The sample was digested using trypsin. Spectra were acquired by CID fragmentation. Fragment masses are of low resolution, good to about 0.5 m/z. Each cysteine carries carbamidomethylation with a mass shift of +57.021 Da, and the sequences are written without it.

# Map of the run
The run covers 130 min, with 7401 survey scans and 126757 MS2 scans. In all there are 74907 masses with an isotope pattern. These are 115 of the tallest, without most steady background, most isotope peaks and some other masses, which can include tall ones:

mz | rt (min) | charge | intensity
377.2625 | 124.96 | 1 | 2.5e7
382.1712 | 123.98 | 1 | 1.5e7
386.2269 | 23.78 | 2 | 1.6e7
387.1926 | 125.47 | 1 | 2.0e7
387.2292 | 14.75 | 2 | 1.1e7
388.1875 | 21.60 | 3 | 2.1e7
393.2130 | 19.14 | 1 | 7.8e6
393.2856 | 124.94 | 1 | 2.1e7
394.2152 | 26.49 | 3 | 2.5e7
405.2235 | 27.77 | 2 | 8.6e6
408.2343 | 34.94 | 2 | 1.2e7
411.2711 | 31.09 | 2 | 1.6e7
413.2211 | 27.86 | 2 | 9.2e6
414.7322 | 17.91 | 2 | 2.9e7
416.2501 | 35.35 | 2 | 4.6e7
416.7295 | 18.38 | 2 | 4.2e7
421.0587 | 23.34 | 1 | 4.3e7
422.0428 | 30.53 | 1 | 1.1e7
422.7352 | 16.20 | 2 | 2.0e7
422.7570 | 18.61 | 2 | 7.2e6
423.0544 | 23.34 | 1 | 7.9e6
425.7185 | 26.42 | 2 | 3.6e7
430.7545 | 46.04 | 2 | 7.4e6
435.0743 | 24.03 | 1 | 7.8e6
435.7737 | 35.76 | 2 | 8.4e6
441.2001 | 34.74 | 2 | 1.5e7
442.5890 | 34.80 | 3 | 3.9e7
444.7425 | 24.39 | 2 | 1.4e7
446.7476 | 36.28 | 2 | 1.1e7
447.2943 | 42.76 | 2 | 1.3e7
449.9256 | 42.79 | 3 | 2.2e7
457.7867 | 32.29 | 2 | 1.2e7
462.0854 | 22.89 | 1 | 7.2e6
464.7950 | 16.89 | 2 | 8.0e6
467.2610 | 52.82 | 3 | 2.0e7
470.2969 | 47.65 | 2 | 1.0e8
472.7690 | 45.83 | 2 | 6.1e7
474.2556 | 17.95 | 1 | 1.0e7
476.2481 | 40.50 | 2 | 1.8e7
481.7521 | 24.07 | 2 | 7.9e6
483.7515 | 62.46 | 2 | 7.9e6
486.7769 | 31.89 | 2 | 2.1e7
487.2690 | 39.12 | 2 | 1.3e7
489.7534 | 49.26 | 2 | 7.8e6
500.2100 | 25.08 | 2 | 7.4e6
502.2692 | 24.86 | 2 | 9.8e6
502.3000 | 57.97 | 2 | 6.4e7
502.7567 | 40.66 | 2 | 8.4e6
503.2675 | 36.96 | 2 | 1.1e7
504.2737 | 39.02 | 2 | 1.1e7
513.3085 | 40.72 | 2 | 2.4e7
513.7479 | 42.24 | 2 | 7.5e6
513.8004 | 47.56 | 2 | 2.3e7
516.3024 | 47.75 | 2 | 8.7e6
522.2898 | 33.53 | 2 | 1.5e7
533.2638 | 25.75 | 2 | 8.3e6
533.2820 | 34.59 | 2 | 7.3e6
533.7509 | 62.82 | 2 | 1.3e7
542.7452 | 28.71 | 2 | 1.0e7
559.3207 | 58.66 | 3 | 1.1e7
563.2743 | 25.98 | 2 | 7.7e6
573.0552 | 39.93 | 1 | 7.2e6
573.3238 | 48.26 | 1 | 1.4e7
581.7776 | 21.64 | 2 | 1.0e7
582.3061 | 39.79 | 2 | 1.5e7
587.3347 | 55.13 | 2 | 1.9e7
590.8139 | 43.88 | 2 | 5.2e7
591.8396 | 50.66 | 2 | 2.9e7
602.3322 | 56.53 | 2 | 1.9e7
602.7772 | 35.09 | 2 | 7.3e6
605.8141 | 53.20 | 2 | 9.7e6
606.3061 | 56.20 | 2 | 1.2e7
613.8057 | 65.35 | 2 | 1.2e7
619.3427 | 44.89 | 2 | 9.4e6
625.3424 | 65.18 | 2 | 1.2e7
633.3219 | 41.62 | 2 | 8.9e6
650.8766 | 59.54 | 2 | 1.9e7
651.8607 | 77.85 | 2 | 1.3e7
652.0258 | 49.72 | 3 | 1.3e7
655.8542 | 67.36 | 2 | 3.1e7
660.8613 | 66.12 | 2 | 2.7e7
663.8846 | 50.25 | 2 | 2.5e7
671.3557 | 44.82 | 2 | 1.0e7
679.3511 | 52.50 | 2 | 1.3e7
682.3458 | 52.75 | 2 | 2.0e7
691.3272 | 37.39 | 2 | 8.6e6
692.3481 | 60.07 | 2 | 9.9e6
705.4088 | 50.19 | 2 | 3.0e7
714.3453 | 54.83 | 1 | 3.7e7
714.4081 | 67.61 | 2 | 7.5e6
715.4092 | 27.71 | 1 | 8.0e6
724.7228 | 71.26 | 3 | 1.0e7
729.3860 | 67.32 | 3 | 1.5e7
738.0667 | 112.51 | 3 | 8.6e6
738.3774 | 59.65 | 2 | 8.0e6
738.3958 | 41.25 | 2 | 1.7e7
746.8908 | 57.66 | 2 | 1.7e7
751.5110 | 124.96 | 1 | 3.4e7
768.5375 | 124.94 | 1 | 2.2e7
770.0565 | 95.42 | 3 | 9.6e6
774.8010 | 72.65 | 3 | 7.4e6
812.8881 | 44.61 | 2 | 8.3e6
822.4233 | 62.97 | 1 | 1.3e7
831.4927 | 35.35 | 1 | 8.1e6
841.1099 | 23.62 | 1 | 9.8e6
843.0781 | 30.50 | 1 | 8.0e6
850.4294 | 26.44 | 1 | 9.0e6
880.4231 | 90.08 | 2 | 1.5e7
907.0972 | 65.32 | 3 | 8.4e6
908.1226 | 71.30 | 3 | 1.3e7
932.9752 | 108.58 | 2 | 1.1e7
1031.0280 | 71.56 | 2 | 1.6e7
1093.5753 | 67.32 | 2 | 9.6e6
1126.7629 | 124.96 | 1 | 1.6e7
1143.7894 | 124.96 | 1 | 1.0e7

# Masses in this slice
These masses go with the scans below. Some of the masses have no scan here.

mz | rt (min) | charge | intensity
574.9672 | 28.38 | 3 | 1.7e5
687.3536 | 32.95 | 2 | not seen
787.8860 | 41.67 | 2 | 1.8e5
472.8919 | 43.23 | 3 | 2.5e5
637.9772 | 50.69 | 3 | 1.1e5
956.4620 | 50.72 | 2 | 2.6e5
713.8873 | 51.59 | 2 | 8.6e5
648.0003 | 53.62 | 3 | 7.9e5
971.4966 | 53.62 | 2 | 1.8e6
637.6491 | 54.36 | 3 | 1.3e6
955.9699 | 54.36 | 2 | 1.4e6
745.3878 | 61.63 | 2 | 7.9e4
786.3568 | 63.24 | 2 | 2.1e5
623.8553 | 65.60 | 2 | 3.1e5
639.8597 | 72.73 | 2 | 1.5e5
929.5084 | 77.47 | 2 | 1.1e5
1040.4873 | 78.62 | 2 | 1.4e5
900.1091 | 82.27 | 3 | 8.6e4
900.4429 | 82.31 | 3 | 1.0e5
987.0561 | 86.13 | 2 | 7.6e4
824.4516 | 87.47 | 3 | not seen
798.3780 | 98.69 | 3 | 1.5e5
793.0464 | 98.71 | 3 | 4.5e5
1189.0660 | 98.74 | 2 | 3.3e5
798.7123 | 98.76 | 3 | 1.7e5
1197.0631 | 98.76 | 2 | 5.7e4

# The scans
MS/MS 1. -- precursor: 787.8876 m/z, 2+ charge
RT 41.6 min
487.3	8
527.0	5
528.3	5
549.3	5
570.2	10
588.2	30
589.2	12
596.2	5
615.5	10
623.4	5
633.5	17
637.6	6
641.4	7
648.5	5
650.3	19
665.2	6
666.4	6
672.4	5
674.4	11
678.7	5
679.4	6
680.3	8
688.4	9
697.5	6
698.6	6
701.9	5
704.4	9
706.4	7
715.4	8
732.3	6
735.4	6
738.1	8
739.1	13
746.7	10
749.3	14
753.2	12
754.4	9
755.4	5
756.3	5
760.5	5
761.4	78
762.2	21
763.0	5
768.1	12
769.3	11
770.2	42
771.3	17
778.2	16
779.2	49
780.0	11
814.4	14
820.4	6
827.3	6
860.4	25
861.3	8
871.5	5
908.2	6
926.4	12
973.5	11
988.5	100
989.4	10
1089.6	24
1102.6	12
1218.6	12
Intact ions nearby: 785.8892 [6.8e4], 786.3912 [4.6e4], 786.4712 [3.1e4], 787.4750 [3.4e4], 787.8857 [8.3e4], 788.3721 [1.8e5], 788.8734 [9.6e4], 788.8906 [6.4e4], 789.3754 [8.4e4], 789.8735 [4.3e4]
Candidates:
- LSSGQELVGDEDVAR	99%
Peak assignments: 487.3 -> y9++; 704.4 -> y6; 715.4 -> b7; 761.4 -> y7; 762.2 -> y7 isotope; 779.2 -> prec-H2O++; 814.4 -> b8; 860.4 -> y8; 861.3 -> y8 isotope; 871.5 -> b9; 973.5 -> y9; 1102.6 -> y10

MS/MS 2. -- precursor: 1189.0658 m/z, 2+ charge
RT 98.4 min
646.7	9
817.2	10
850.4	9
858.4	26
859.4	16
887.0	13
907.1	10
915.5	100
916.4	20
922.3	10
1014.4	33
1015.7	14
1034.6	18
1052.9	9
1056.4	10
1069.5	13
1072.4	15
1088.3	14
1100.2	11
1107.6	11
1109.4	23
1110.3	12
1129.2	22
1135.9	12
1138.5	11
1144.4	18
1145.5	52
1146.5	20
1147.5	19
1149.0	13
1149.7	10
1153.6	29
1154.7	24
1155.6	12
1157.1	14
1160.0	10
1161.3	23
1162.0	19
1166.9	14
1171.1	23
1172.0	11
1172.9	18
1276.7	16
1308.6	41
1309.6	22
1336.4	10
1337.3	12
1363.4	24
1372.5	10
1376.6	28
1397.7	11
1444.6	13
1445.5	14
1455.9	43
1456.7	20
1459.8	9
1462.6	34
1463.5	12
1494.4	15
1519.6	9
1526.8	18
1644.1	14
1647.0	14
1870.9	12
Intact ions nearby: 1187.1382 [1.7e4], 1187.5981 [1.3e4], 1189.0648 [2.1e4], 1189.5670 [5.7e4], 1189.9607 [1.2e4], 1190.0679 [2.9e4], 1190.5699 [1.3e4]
Candidates:
- YDDLSEQAFYMVGGIEEVIAK	90%
Peak assignments: 858.4 -> y8; 859.4 -> y8 isotope; 915.5 -> y9; 916.4 -> y9 isotope; 922.3 -> b8; 1014.4 -> y10; 1069.5 -> b9; 1107.6 -> y20++; 1145.5 -> y11; 1146.5 -> y11 isotope; 1308.6 -> y12; 1309.6 -> y12 isotope; 1363.4 -> b11; 1444.6 -> b12-H2O; 1445.5 -> b12-NH3; 1455.9 -> y13; 1462.6 -> b12; 1463.5 -> b12 isotope; 1519.6 -> b13; 1526.8 -> y14; 1870.9 -> y17

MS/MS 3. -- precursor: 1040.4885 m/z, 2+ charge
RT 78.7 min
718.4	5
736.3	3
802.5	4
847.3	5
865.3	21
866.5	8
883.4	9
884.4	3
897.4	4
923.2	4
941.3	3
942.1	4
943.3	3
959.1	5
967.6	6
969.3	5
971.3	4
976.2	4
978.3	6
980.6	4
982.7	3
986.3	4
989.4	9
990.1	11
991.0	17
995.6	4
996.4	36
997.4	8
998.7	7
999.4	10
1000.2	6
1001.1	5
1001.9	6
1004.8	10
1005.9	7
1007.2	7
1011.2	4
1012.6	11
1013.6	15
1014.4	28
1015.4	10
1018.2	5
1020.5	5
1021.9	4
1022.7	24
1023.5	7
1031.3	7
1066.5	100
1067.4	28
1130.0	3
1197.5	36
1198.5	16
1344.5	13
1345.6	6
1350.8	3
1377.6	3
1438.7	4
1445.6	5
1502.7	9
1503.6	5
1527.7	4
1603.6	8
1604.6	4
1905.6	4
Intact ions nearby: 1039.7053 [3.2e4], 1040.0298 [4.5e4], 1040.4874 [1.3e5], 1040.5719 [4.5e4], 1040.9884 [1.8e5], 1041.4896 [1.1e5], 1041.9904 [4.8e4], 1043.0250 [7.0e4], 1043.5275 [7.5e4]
Candidates:
- TDLFTGTFMPSTDLTGGYR	99%
Peak assignments: 718.4 -> b7-H2O; 736.3 -> b7; 802.5 -> y15++; 865.3 -> b8-H2O or y8-NH3; 883.4 -> b8; 884.4 -> b8 isotope; 969.3 -> y9; 990.1 -> y18++; 996.4 -> b9-H2O; 997.4 -> b9-H2O isotope; 1014.4 -> b9; 1015.4 -> b9 isotope; 1066.5 -> y10; 1067.4 -> y10 isotope; 1197.5 -> y11; 1344.5 -> y12; 1345.6 -> y12 isotope; 1445.6 -> y13; 1502.7 -> y14; 1503.6 -> y14 isotope; 1527.7 -> b14; 1603.6 -> y15; 1604.6 -> y15 isotope

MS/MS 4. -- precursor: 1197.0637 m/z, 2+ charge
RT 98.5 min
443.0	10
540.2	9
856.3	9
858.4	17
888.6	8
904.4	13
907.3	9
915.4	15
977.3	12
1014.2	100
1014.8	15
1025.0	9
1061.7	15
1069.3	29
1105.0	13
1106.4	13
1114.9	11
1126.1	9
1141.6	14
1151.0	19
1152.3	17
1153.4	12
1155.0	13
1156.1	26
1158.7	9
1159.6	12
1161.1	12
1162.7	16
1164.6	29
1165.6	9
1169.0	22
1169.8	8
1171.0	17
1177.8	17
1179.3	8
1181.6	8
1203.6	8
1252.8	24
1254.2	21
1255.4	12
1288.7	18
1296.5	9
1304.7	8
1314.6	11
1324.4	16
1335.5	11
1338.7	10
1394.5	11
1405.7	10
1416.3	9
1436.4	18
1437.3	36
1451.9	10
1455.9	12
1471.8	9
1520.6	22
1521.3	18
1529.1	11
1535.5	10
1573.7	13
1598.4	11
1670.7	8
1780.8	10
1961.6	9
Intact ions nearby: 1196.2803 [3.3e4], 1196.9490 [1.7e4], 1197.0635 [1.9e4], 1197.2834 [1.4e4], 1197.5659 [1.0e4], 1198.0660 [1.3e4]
Relative to scan 2, this peptide measures about 16.00 Da heavier. Shared peaks include scan 2's b9, y8, y9 and y10. Shifted by that mass: that scan's b13 to 1535.5, y12 to 1324.4, y13 to 1471.8.
Candidates:
- YDDLSEQAFYM[Oxidation]VGGIEEVIAK	90%
Peak assignments: 858.4 -> y8; 915.4 -> y9; 1014.2 -> y10; 1069.3 -> b9; 1324.4 -> y12; 1471.8 -> y13; 1535.5 -> b13; 1670.7 -> y15

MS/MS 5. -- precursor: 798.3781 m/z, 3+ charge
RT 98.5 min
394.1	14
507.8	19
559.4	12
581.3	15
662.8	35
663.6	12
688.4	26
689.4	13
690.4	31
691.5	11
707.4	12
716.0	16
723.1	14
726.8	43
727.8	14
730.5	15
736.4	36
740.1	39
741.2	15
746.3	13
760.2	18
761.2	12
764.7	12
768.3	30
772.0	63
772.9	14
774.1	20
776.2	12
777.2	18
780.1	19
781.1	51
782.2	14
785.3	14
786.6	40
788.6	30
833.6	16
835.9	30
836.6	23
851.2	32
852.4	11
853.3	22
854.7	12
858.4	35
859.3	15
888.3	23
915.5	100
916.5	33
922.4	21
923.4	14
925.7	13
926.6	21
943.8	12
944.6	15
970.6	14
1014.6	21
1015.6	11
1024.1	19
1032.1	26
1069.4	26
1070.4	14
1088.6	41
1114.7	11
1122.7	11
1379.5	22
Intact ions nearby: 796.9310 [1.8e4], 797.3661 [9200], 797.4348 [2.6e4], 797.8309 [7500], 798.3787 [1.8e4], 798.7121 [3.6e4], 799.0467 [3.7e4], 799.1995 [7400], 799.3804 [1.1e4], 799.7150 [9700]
Same neutral mass as scan 4, at another charge and at about the same time. The peaks in common include that scan's b9, y8, y9 and y10.
Candidates:
- YDDLSEQAFYM[Oxidation]VGGIEEVIAK	99%
Peak assignments: 394.1 -> b3; 507.8 -> y10++; 559.4 -> y5; 581.3 -> y11++; 662.8 -> y12++; 688.4 -> y6; 689.4 -> y6 isotope; 690.4 -> b11++; 736.4 -> y13++; 740.1 -> b12++; 768.3 -> b13++; 772.0 -> y14++; 835.9 -> y15++; 851.2 -> b7; 852.4 -> b7 isotope; 853.3 -> b15++; 858.4 -> y8; 859.3 -> y8 isotope; 915.5 -> y9; 916.5 -> y9 isotope; 922.4 -> b8; 923.4 -> b8 isotope; 1014.6 -> y10; 1015.6 -> y10 isotope; 1032.1 -> b18++; 1069.4 -> b9; 1070.4 -> b9 isotope; 1088.6 -> b19++; 1379.5 -> b11

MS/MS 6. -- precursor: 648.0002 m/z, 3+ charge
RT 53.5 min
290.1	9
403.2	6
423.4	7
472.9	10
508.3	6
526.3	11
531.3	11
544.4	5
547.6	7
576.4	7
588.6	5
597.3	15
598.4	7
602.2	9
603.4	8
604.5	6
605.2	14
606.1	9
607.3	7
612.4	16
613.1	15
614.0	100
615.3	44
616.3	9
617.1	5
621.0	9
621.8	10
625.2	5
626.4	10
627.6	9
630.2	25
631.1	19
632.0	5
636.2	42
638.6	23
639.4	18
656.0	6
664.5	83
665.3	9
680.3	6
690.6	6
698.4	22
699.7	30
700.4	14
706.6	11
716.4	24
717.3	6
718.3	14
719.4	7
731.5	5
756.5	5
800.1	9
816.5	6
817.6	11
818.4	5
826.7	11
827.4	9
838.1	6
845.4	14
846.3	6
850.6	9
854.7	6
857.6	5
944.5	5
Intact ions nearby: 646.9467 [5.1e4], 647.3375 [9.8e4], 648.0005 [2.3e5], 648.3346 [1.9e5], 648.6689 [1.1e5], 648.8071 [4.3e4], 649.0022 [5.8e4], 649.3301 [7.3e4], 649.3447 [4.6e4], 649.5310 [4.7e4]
Candidates:
- ELTSLATPGQVDQAQLDR	98%
Peak assignments: 290.1 -> y2; 403.2 -> y3; 472.9 -> y8++; 526.3 -> b5-H2O; 531.3 -> y4; 544.4 -> b5; 597.3 -> b6-H2O; 598.4 -> b6-H2O isotope; 602.2 -> y5; 614.0 -> y11++; 615.3 -> b6; 616.3 -> b6 isotope; 664.5 -> y12++; 698.4 -> b7-H2O; 699.7 -> y13++; 706.6 -> b14++; 716.4 -> b7; 717.3 -> b7 isotope; 756.5 -> y14++; 800.1 -> y15++; 827.4 -> y7-H2O or b16++; 845.4 -> y7; 846.3 -> y7 isotope; 850.6 -> y16++; 944.5 -> y8

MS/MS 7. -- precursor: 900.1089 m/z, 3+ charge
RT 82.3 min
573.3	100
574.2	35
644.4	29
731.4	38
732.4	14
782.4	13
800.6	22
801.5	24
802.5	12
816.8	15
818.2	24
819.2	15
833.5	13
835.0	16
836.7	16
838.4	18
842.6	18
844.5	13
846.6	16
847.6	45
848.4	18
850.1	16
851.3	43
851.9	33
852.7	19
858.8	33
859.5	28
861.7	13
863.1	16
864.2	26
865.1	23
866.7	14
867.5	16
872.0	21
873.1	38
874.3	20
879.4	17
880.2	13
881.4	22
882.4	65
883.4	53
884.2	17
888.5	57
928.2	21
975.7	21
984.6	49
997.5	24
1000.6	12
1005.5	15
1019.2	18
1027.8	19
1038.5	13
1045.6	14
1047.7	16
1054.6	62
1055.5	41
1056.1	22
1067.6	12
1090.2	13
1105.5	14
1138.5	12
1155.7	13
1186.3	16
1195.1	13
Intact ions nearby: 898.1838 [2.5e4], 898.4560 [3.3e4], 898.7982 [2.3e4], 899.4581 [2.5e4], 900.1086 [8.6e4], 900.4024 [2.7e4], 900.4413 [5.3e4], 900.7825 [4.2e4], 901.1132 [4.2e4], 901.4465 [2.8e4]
Candidates:
- SITSTVFFNPGPDDGYVGISAPFPGR	90%
Peak assignments: 573.3 -> y5; 574.2 -> y5 isotope; 644.4 -> y6; 731.4 -> y7; 732.4 -> y7 isotope; 844.5 -> y8; 850.1 -> b16++; 851.3 -> y17++; 928.2 -> b18++; 984.6 -> b19++; 997.5 -> b9; 1000.6 -> y10; 1054.6 -> b21-H2O++; 1105.5 -> y21++; 1155.7 -> y22++

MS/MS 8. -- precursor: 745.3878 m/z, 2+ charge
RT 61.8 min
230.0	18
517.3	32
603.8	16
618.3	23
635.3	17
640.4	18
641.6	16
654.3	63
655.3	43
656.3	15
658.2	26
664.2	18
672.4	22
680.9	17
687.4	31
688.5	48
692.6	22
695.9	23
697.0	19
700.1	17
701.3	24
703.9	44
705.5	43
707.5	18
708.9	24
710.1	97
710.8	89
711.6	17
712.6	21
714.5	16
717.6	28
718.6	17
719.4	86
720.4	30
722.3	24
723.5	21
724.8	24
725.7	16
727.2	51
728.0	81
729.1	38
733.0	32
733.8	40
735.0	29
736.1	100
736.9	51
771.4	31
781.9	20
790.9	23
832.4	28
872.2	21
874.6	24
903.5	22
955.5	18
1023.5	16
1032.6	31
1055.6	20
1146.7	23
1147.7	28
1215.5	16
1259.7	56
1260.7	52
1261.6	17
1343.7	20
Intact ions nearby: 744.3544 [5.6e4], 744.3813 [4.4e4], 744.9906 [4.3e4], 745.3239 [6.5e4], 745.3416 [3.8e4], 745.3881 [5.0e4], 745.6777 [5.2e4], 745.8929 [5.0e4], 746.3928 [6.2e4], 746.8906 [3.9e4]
Candidates:
- ASDLAEAITTEIQK	99%
Peak assignments: 517.3 -> y4; 618.3 -> y5; 658.2 -> b7; 710.1 -> y13++; 719.4 -> y6; 720.4 -> y6 isotope; 736.1 -> prec-H2O++; 771.4 -> b8; 832.4 -> y7; 903.5 -> y8; 955.5 -> b10-H2O; 1032.6 -> y9; 1215.5 -> b12; 1343.7 -> b13

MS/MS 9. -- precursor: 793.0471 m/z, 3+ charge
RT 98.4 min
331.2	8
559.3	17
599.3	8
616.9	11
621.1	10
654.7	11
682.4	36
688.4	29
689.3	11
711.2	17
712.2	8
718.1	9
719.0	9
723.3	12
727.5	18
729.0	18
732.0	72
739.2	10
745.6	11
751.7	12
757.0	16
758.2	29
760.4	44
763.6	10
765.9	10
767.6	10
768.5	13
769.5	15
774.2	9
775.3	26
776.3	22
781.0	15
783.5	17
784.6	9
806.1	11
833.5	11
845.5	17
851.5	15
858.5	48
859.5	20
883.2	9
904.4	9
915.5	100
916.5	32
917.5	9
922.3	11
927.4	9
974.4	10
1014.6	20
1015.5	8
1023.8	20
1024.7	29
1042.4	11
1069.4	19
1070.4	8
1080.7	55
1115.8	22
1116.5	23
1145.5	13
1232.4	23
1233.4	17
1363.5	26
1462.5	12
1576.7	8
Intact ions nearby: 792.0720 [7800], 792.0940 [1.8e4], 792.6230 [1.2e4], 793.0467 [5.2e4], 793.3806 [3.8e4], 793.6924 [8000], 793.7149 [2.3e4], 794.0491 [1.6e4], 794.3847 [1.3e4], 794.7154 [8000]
The same neutral mass as scan 2, in a different charge state and at about the same time. Recurring here: that scan's b8, b9, b11, b12, y8, y9, y10 and y11.
Candidates:
- YDDLSEQAFYMVGGIEEVIAK	99%
Peak assignments: 331.2 -> y3; 559.3 -> y5; 616.9 -> b10++; 654.7 -> y12++; 682.4 -> b11++; 688.4 -> y6; 689.3 -> y6 isotope; 723.3 -> b6; 732.0 -> b12++; 760.4 -> b13++; 783.5 -> y7-H2O; 784.6 -> y7-H2O isotope; 845.5 -> b15++; 858.5 -> y8; 859.5 -> y8 isotope; 904.4 -> b8-H2O; 915.5 -> y9; 916.5 -> y9 isotope; 922.3 -> b8; 974.4 -> b17++; 1014.6 -> y10; 1015.5 -> y10 isotope; 1023.8 -> b18++; 1069.4 -> b9; 1070.4 -> b9 isotope; 1080.7 -> b19++; 1116.5 -> b20++; 1145.5 -> y11; 1232.4 -> b10; 1233.4 -> b10 isotope; 1363.5 -> b11; 1462.5 -> b12; 1576.7 -> b14

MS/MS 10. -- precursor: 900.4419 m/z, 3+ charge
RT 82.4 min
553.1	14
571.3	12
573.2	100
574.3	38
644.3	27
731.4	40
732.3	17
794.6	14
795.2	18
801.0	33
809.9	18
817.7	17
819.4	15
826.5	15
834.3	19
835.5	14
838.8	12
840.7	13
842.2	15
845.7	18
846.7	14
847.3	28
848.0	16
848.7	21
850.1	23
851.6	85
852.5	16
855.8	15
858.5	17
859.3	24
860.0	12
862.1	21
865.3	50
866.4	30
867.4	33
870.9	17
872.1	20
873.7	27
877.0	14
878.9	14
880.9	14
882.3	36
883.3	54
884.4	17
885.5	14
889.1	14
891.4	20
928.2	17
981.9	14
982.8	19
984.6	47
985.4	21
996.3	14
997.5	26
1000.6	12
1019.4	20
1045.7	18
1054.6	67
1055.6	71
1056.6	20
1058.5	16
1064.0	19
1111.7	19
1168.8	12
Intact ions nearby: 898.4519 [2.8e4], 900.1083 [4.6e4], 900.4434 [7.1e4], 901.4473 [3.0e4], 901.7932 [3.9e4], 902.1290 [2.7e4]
Candidates:
- SITSTVFFNPGPDDGYVGISAPFPGR picked at isotope +1	90%
Peak assignments: 571.3 -> b6-H2O; 573.2 -> y5; 574.3 -> y5 isotope; 644.3 -> y6; 731.4 -> y7; 732.3 -> y7 isotope; 851.6 -> y17++; 883.3 -> b8; 981.9 -> y19++; 984.6 -> b19++; 997.5 -> b9; 1000.6 -> y10; 1054.6 -> b21-H2O++; 1055.6 -> y20++

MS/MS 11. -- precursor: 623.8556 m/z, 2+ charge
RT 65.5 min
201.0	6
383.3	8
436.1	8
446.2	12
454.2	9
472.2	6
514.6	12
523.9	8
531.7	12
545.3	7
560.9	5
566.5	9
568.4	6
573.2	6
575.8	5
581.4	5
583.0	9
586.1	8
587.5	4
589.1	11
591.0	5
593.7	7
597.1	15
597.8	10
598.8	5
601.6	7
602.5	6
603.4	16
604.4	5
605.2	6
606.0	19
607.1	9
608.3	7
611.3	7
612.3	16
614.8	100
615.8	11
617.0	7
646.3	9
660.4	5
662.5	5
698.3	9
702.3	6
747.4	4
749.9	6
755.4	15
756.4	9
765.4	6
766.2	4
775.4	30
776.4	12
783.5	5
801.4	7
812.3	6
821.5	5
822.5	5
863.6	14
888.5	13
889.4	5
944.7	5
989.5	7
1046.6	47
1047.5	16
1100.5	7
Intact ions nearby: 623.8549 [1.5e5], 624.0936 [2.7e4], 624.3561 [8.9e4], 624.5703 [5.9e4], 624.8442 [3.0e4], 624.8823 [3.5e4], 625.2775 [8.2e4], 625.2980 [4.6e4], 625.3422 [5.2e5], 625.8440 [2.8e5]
Candidates:
- SLGTIETVWLK	99%
Peak assignments: 201.0 -> b2; 446.2 -> y3; 454.2 -> b5-H2O; 472.2 -> b5; 523.9 -> y9++; 545.3 -> y4; 614.8 -> prec-H2O++; 646.3 -> y5; 702.3 -> b7; 775.4 -> y6; 776.4 -> y6 isotope; 783.5 -> b8-H2O; 801.4 -> b8; 888.5 -> y7; 889.4 -> y7 isotope; 989.5 -> y8; 1046.6 -> y9; 1047.5 -> y9 isotope; 1100.5 -> b10

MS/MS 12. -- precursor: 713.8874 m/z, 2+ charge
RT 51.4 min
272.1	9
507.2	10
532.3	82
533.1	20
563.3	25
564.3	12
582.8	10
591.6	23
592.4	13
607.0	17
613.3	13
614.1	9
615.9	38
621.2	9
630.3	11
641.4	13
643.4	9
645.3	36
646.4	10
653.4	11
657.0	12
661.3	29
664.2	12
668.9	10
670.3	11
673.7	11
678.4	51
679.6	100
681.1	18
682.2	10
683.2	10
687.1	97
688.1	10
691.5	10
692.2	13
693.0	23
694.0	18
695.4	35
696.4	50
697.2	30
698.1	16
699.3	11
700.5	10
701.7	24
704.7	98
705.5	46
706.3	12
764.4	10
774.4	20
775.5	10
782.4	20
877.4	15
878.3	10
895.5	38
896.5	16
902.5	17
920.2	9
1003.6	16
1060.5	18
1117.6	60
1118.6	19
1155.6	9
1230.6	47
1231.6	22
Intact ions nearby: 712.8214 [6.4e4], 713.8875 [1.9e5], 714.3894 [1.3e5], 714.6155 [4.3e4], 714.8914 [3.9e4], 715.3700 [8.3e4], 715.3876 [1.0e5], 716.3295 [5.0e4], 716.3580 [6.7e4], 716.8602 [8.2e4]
Candidates:
- PVLGGTQELPYPR	99%
Peak assignments: 272.1 -> y2; 507.2 -> b6-H2O; 532.3 -> y4; 533.1 -> y4 isotope; 615.9 -> y11++; 645.3 -> y5; 646.4 -> y5 isotope; 653.4 -> b7; 704.7 -> prec-H2O++; 764.4 -> b8-H2O; 774.4 -> y6; 775.5 -> y6 isotope; 782.4 -> b8; 877.4 -> b9-H2O; 878.3 -> b9-H2O isotope; 895.5 -> b9; 896.5 -> b9 isotope; 902.5 -> y7; 1003.6 -> y8; 1060.5 -> y9; 1117.6 -> y10; 1118.6 -> y10 isotope; 1155.6 -> b11; 1230.6 -> y11; 1231.6 -> y11 isotope

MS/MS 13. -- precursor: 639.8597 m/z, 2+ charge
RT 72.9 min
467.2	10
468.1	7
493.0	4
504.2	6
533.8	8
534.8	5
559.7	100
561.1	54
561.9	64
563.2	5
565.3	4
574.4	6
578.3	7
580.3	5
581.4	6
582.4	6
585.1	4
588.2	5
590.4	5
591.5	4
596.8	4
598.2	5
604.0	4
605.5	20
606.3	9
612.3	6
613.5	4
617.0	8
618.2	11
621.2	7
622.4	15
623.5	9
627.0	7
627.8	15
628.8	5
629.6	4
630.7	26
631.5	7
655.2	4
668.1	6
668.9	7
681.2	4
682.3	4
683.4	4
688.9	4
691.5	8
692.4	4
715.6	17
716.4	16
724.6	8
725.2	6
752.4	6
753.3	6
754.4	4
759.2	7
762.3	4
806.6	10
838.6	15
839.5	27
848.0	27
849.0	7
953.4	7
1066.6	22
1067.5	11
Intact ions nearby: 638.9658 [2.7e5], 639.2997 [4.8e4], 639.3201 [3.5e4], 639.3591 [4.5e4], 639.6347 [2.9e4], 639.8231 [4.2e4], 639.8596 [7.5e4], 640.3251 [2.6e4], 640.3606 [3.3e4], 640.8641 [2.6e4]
Candidates:
- VIIDFICASLK	90%
Peak assignments: 533.8 -> y9++; 578.3 -> y5; 691.5 -> y6; 692.4 -> y6 isotope; 838.6 -> y7; 953.4 -> y8; 1066.6 -> y9; 1067.5 -> y9 isotope

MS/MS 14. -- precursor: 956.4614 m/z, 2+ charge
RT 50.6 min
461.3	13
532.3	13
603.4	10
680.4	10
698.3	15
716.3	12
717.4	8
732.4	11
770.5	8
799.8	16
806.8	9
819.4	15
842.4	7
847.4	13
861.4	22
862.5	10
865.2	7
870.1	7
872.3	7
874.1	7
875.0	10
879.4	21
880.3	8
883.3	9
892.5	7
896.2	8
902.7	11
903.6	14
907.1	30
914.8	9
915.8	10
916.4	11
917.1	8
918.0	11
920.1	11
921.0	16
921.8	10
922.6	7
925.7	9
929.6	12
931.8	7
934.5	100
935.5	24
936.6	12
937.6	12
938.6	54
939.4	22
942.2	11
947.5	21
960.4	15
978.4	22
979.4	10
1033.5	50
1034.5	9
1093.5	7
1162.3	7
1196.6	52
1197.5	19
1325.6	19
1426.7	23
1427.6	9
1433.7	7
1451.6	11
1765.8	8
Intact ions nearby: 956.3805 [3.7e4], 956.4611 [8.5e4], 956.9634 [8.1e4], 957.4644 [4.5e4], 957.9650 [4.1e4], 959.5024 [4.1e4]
Candidates:
- TAEALTEYVN[Deamidated]SEAATNVK	99%
Peak assignments: 461.3 -> y4; 532.3 -> y5; 603.4 -> y6; 698.3 -> b7-H2O; 716.3 -> b7; 732.4 -> y7; 770.5 -> y14++; 819.4 -> y8; 861.4 -> b8-H2O; 862.5 -> b8-H2O isotope; 879.4 -> b8; 880.3 -> b8 isotope; 916.4 -> y9-H2O; 934.5 -> y9; 935.5 -> y9 isotope; 947.5 -> prec-H2O++; 960.4 -> b9-H2O; 978.4 -> b9; 979.4 -> b9 isotope; 1033.5 -> y10; 1034.5 -> y10 isotope; 1093.5 -> b10; 1196.6 -> y11; 1197.5 -> y11 isotope; 1325.6 -> y12; 1426.7 -> y13; 1427.6 -> y13 isotope; 1433.7 -> b14-H2O; 1451.6 -> b14; 1765.8 -> b17

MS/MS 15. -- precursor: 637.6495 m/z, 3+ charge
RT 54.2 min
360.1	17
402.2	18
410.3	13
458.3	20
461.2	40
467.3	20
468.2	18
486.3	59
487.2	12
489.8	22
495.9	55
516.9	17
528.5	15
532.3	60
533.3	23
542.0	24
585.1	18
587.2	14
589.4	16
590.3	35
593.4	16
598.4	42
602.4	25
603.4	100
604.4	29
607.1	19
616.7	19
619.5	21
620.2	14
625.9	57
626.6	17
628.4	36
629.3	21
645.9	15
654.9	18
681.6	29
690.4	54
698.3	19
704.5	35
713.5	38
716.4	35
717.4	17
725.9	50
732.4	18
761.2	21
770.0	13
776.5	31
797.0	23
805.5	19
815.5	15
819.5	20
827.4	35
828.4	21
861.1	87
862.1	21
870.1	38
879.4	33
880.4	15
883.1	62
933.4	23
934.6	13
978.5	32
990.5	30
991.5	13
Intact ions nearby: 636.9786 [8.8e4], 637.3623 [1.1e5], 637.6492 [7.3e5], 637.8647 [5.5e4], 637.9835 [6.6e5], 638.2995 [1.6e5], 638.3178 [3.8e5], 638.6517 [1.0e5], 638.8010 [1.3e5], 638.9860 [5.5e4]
Compared with scan 14, the neutral mass is about 0.98 Da lighter. Recurring here: that scan's b8, b9, y4, y5, y6, y7, y8 and y14++.
Candidates:
- TAEALTEYVNSEAATNVK	99%
Peak assignments: 360.1 -> y3; 410.3 -> y8++; 458.3 -> a5 or y9-H2O++; 461.2 -> y4; 467.3 -> y9++; 486.3 -> b5; 487.2 -> b5 isotope; 489.8 -> b9++; 516.9 -> y10++; 532.3 -> y5; 533.3 -> y5 isotope; 587.2 -> b6; 590.3 -> b11++; 598.4 -> y11++; 603.4 -> y6; 604.4 -> y6 isotope; 645.9 -> b12-H2O++; 654.9 -> b12++; 690.4 -> b13++; 713.5 -> y13++; 716.4 -> b7; 717.4 -> b7 isotope; 725.9 -> b14++; 732.4 -> y7; 770.0 -> y14++; 776.5 -> b15++; 805.5 -> y15++; 819.5 -> y8; 870.1 -> y16++; 879.4 -> b8; 880.4 -> b8 isotope; 883.1 -> b17++; 933.4 -> y9; 934.6 -> y9 isotope; 978.5 -> b9

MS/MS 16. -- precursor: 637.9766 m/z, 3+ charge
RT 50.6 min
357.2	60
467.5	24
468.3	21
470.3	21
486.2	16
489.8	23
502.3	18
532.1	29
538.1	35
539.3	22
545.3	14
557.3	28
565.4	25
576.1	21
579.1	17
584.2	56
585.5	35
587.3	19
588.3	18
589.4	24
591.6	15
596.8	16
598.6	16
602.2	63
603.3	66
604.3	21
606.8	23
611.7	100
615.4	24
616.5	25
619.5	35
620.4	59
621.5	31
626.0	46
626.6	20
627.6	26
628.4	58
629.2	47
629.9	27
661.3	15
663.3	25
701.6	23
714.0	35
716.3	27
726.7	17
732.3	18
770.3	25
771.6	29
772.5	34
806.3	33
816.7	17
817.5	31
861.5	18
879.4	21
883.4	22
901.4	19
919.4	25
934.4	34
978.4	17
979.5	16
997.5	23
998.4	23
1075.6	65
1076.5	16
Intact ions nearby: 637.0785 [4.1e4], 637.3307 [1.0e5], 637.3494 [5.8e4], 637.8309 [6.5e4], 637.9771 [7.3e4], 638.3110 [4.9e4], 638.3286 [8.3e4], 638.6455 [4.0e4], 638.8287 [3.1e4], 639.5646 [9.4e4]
The same neutral mass as scan 14, at another charge and at about the same time. Recurring here: that scan's b7, b8, b9, y5, y6, y7, y9 and y14++.
Candidates:
- TAEALTEYVN[Deamidated]SEAATNVK	95%
Peak assignments: 486.2 -> b5; 489.8 -> b9++; 532.1 -> y5; 587.3 -> b6; 603.3 -> y6; 604.3 -> y6 isotope; 663.3 -> y12++; 714.0 -> y13++; 716.3 -> b7; 732.3 -> y7; 770.3 -> y14++; 806.3 -> y15++; 879.4 -> b8; 883.4 -> b17++; 934.4 -> y9; 978.4 -> b9

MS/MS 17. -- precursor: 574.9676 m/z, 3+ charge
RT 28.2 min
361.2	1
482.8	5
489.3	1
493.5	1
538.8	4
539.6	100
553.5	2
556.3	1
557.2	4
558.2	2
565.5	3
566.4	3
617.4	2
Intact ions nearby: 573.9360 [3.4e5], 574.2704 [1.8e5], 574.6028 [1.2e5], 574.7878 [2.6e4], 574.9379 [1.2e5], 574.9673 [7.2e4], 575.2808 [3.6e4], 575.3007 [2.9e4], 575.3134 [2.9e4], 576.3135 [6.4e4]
Candidates:
- VSQHSISGPNVQSVQR	60%
Peak assignments: 539.6 -> b5

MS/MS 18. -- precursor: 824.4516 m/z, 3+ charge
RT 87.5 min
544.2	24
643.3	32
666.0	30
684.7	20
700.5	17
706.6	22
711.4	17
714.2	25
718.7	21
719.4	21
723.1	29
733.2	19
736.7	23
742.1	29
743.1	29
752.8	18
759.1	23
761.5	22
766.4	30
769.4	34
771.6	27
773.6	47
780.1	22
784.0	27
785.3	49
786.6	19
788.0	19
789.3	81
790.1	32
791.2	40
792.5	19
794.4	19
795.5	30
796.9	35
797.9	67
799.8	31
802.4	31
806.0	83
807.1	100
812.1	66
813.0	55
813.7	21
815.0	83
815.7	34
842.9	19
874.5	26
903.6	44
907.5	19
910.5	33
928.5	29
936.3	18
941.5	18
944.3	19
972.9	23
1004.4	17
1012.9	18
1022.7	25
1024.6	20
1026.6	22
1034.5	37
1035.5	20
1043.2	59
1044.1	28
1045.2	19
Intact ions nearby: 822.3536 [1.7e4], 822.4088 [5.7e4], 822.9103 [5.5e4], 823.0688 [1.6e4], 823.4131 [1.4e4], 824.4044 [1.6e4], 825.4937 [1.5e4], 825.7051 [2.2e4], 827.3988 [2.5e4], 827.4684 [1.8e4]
Candidates: none found

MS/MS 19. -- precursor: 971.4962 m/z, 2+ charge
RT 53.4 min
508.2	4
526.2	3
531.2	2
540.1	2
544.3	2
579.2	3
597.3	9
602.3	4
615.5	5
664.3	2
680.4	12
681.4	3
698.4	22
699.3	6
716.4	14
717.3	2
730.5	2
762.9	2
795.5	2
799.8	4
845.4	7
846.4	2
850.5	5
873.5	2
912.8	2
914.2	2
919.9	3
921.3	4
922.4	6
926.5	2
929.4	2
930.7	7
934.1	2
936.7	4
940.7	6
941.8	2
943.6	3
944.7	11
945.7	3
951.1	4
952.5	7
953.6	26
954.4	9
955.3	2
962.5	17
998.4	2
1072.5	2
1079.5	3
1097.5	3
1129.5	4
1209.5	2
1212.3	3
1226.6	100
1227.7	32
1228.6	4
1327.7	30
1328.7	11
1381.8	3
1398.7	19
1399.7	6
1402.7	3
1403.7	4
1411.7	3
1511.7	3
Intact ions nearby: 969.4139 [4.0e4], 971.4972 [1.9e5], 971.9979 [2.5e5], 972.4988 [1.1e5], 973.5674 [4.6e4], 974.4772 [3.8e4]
The same neutral mass as scan 6, in a different charge state and at about the same time. Shared peaks include scan 6's b5, b6, b7, y4, y5, y7, y12++ and y16++.
Candidates:
- ELTSLATPGQVDQAQLDR	99%
Peak assignments: 526.2 -> b5-H2O; 531.2 -> y4; 544.3 -> b5; 597.3 -> b6-H2O; 602.3 -> y5; 615.5 -> b6; 664.3 -> y12++; 698.4 -> b7-H2O; 699.3 -> b7-H2O isotope; 716.4 -> b7; 717.3 -> b7 isotope; 730.5 -> y6; 795.5 -> b8-H2O; 845.4 -> y7; 846.4 -> y7 isotope; 850.5 -> y16++; 926.5 -> y8-H2O; 962.5 -> prec-H2O++; 1072.5 -> y9; 1079.5 -> b11-H2O; 1097.5 -> b11; 1129.5 -> y10; 1209.5 -> y11-NH3; 1226.6 -> y11; 1227.7 -> y11 isotope; 1327.7 -> y12; 1328.7 -> y12 isotope; 1381.8 -> y13-NH3; 1398.7 -> y13; 1399.7 -> y13 isotope; 1411.7 -> b14

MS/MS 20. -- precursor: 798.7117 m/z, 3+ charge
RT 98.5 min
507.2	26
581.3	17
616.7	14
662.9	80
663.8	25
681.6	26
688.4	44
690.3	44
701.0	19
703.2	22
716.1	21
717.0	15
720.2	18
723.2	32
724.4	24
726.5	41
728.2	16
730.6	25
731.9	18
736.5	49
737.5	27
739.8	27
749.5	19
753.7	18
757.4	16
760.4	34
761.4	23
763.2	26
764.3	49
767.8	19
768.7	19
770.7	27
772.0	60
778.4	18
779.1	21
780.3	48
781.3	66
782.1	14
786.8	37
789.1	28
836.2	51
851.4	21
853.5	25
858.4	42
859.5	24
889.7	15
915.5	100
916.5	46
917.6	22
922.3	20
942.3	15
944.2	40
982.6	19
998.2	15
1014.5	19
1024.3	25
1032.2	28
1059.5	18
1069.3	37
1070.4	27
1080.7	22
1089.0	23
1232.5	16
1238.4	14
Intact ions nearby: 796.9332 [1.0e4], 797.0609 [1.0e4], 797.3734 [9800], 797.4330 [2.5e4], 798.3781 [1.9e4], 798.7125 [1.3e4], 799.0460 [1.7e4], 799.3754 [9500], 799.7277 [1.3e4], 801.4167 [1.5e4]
Candidates:
- YDDLSEQAFYM[Oxidation]VGGIEEVIAK picked at isotope +1	99%
Peak assignments: 507.2 -> b4; 581.3 -> y11++; 616.7 -> b10++; 662.9 -> y12++; 688.4 -> y6; 690.3 -> b11++; 723.2 -> b6; 736.5 -> y13++; 739.8 -> b12++; 772.0 -> y14++; 836.2 -> y15++; 851.4 -> b7; 853.5 -> b15++; 858.4 -> y8; 859.5 -> y8 isotope; 915.5 -> y9; 916.5 -> y9 isotope; 922.3 -> b8; 944.2 -> y17++; 982.6 -> b17++; 1014.5 -> y10; 1069.3 -> b9; 1070.4 -> b9 isotope; 1089.0 -> b19++; 1232.5 -> b10

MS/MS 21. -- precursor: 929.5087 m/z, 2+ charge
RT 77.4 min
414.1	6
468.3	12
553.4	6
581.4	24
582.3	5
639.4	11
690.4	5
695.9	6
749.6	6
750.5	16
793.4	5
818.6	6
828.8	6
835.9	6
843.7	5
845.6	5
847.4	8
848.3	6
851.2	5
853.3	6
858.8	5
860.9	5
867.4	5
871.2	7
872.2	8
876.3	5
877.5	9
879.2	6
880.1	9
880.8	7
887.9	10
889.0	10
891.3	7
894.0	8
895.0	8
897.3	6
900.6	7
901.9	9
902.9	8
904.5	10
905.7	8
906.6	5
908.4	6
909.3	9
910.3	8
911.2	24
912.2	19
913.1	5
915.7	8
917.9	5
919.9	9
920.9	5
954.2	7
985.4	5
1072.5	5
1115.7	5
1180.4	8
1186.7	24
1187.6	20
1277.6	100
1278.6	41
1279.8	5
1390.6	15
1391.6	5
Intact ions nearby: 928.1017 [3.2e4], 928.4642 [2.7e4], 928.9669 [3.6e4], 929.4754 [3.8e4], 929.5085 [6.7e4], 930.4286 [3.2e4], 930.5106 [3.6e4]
Candidates:
- ALLAVLPPEGDFPYTVR	90%
Peak assignments: 468.3 -> b5; 553.4 -> a6; 581.4 -> b6; 582.3 -> b6 isotope; 639.4 -> y11++; 695.9 -> y12++; 894.0 -> y16++; 897.3 -> y7; 904.5 -> b9; 1180.4 -> y10; 1277.6 -> y11; 1278.6 -> y11 isotope; 1390.6 -> y12; 1391.6 -> y12 isotope

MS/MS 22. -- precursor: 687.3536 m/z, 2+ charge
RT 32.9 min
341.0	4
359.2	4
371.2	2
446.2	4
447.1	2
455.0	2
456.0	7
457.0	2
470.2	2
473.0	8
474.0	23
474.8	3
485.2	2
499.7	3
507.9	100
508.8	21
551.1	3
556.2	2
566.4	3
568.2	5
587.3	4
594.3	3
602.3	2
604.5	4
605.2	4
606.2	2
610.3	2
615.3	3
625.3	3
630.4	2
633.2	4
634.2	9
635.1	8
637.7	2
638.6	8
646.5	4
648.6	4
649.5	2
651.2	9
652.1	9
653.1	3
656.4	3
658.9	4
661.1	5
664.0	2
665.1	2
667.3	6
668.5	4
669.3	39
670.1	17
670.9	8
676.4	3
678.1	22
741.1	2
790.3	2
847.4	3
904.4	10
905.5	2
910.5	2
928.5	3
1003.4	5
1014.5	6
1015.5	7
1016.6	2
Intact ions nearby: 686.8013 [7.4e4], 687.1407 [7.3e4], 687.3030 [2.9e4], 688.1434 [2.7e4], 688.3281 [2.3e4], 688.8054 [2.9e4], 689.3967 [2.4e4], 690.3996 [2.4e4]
Candidates:
- SIAVVGGADGTSPSR	99%
Peak assignments: 359.2 -> y3; 371.2 -> b4; 446.2 -> y4; 470.2 -> b5; 566.4 -> b7-H2O; 678.1 -> prec-H2O++; 790.3 -> y8; 847.4 -> y9; 904.4 -> y10; 905.5 -> y10 isotope; 910.5 -> b11-H2O; 928.5 -> b11; 1003.4 -> y11; 1015.5 -> b12; 1016.6 -> b12 isotope

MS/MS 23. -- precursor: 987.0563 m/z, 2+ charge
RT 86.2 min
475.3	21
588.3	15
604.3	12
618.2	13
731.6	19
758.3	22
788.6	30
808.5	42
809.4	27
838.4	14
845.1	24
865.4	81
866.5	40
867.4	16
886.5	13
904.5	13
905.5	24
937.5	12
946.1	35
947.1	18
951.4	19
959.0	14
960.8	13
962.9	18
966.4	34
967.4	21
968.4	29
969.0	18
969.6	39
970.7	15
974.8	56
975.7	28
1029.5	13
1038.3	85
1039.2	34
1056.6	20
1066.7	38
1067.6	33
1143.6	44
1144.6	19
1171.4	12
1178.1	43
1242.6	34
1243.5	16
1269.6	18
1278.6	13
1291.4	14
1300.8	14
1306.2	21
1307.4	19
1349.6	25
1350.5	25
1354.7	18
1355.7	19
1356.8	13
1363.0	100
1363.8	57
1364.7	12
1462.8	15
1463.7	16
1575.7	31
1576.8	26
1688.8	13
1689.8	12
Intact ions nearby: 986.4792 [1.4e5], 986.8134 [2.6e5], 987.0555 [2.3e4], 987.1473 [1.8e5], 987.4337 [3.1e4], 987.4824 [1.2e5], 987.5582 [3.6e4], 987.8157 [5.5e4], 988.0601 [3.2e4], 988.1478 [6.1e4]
Candidates:
- LFGSNVLVSGLQGLGAEIAK	90%
Peak assignments: 588.3 -> y6; 618.2 -> b6; 731.6 -> b7; 758.3 -> y8; 886.5 -> y9; 1056.6 -> y11; 1143.6 -> y12; 1144.6 -> y12 isotope; 1242.6 -> y13; 1243.5 -> y13 isotope; 1355.7 -> y14; 1356.8 -> y14 isotope

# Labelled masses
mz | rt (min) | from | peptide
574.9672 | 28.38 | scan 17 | VSQHSISGPNVQSVQR (uncertain)
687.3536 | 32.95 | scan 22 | SIAVVGGADGTSPSR
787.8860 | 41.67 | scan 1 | LSSGQELVGDEDVAR
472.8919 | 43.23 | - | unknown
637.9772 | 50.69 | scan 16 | TAEALTEYVN[Deamidated]SEAATNVK
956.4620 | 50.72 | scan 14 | TAEALTEYVN[Deamidated]SEAATNVK
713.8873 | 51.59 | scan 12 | PVLGGTQELPYPR
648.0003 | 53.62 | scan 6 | ELTSLATPGQVDQAQLDR
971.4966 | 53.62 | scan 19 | ELTSLATPGQVDQAQLDR
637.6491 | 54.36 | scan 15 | TAEALTEYVNSEAATNVK
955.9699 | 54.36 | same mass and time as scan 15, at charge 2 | TAEALTEYVNSEAATNVK
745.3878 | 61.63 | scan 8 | ASDLAEAITTEIQK
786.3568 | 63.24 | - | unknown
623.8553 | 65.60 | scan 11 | SLGTIETVWLK
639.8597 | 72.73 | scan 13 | VIIDFICASLK
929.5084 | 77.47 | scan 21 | ALLAVLPPEGDFPYTVR
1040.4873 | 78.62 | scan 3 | TDLFTGTFMPSTDLTGGYR
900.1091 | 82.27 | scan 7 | SITSTVFFNPGPDDGYVGISAPFPGR
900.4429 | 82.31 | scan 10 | SITSTVFFNPGPDDGYVGISAPFPGR picked at isotope +1
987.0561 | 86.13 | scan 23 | LFGSNVLVSGLQGLGAEIAK
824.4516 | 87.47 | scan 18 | unknown
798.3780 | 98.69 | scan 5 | YDDLSEQAFYM[Oxidation]VGGIEEVIAK
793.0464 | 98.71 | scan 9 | YDDLSEQAFYMVGGIEEVIAK
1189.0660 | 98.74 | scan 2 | YDDLSEQAFYMVGGIEEVIAK
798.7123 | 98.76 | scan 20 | YDDLSEQAFYM[Oxidation]VGGIEEVIAK picked at isotope +1
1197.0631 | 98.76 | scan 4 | YDDLSEQAFYM[Oxidation]VGGIEEVIAK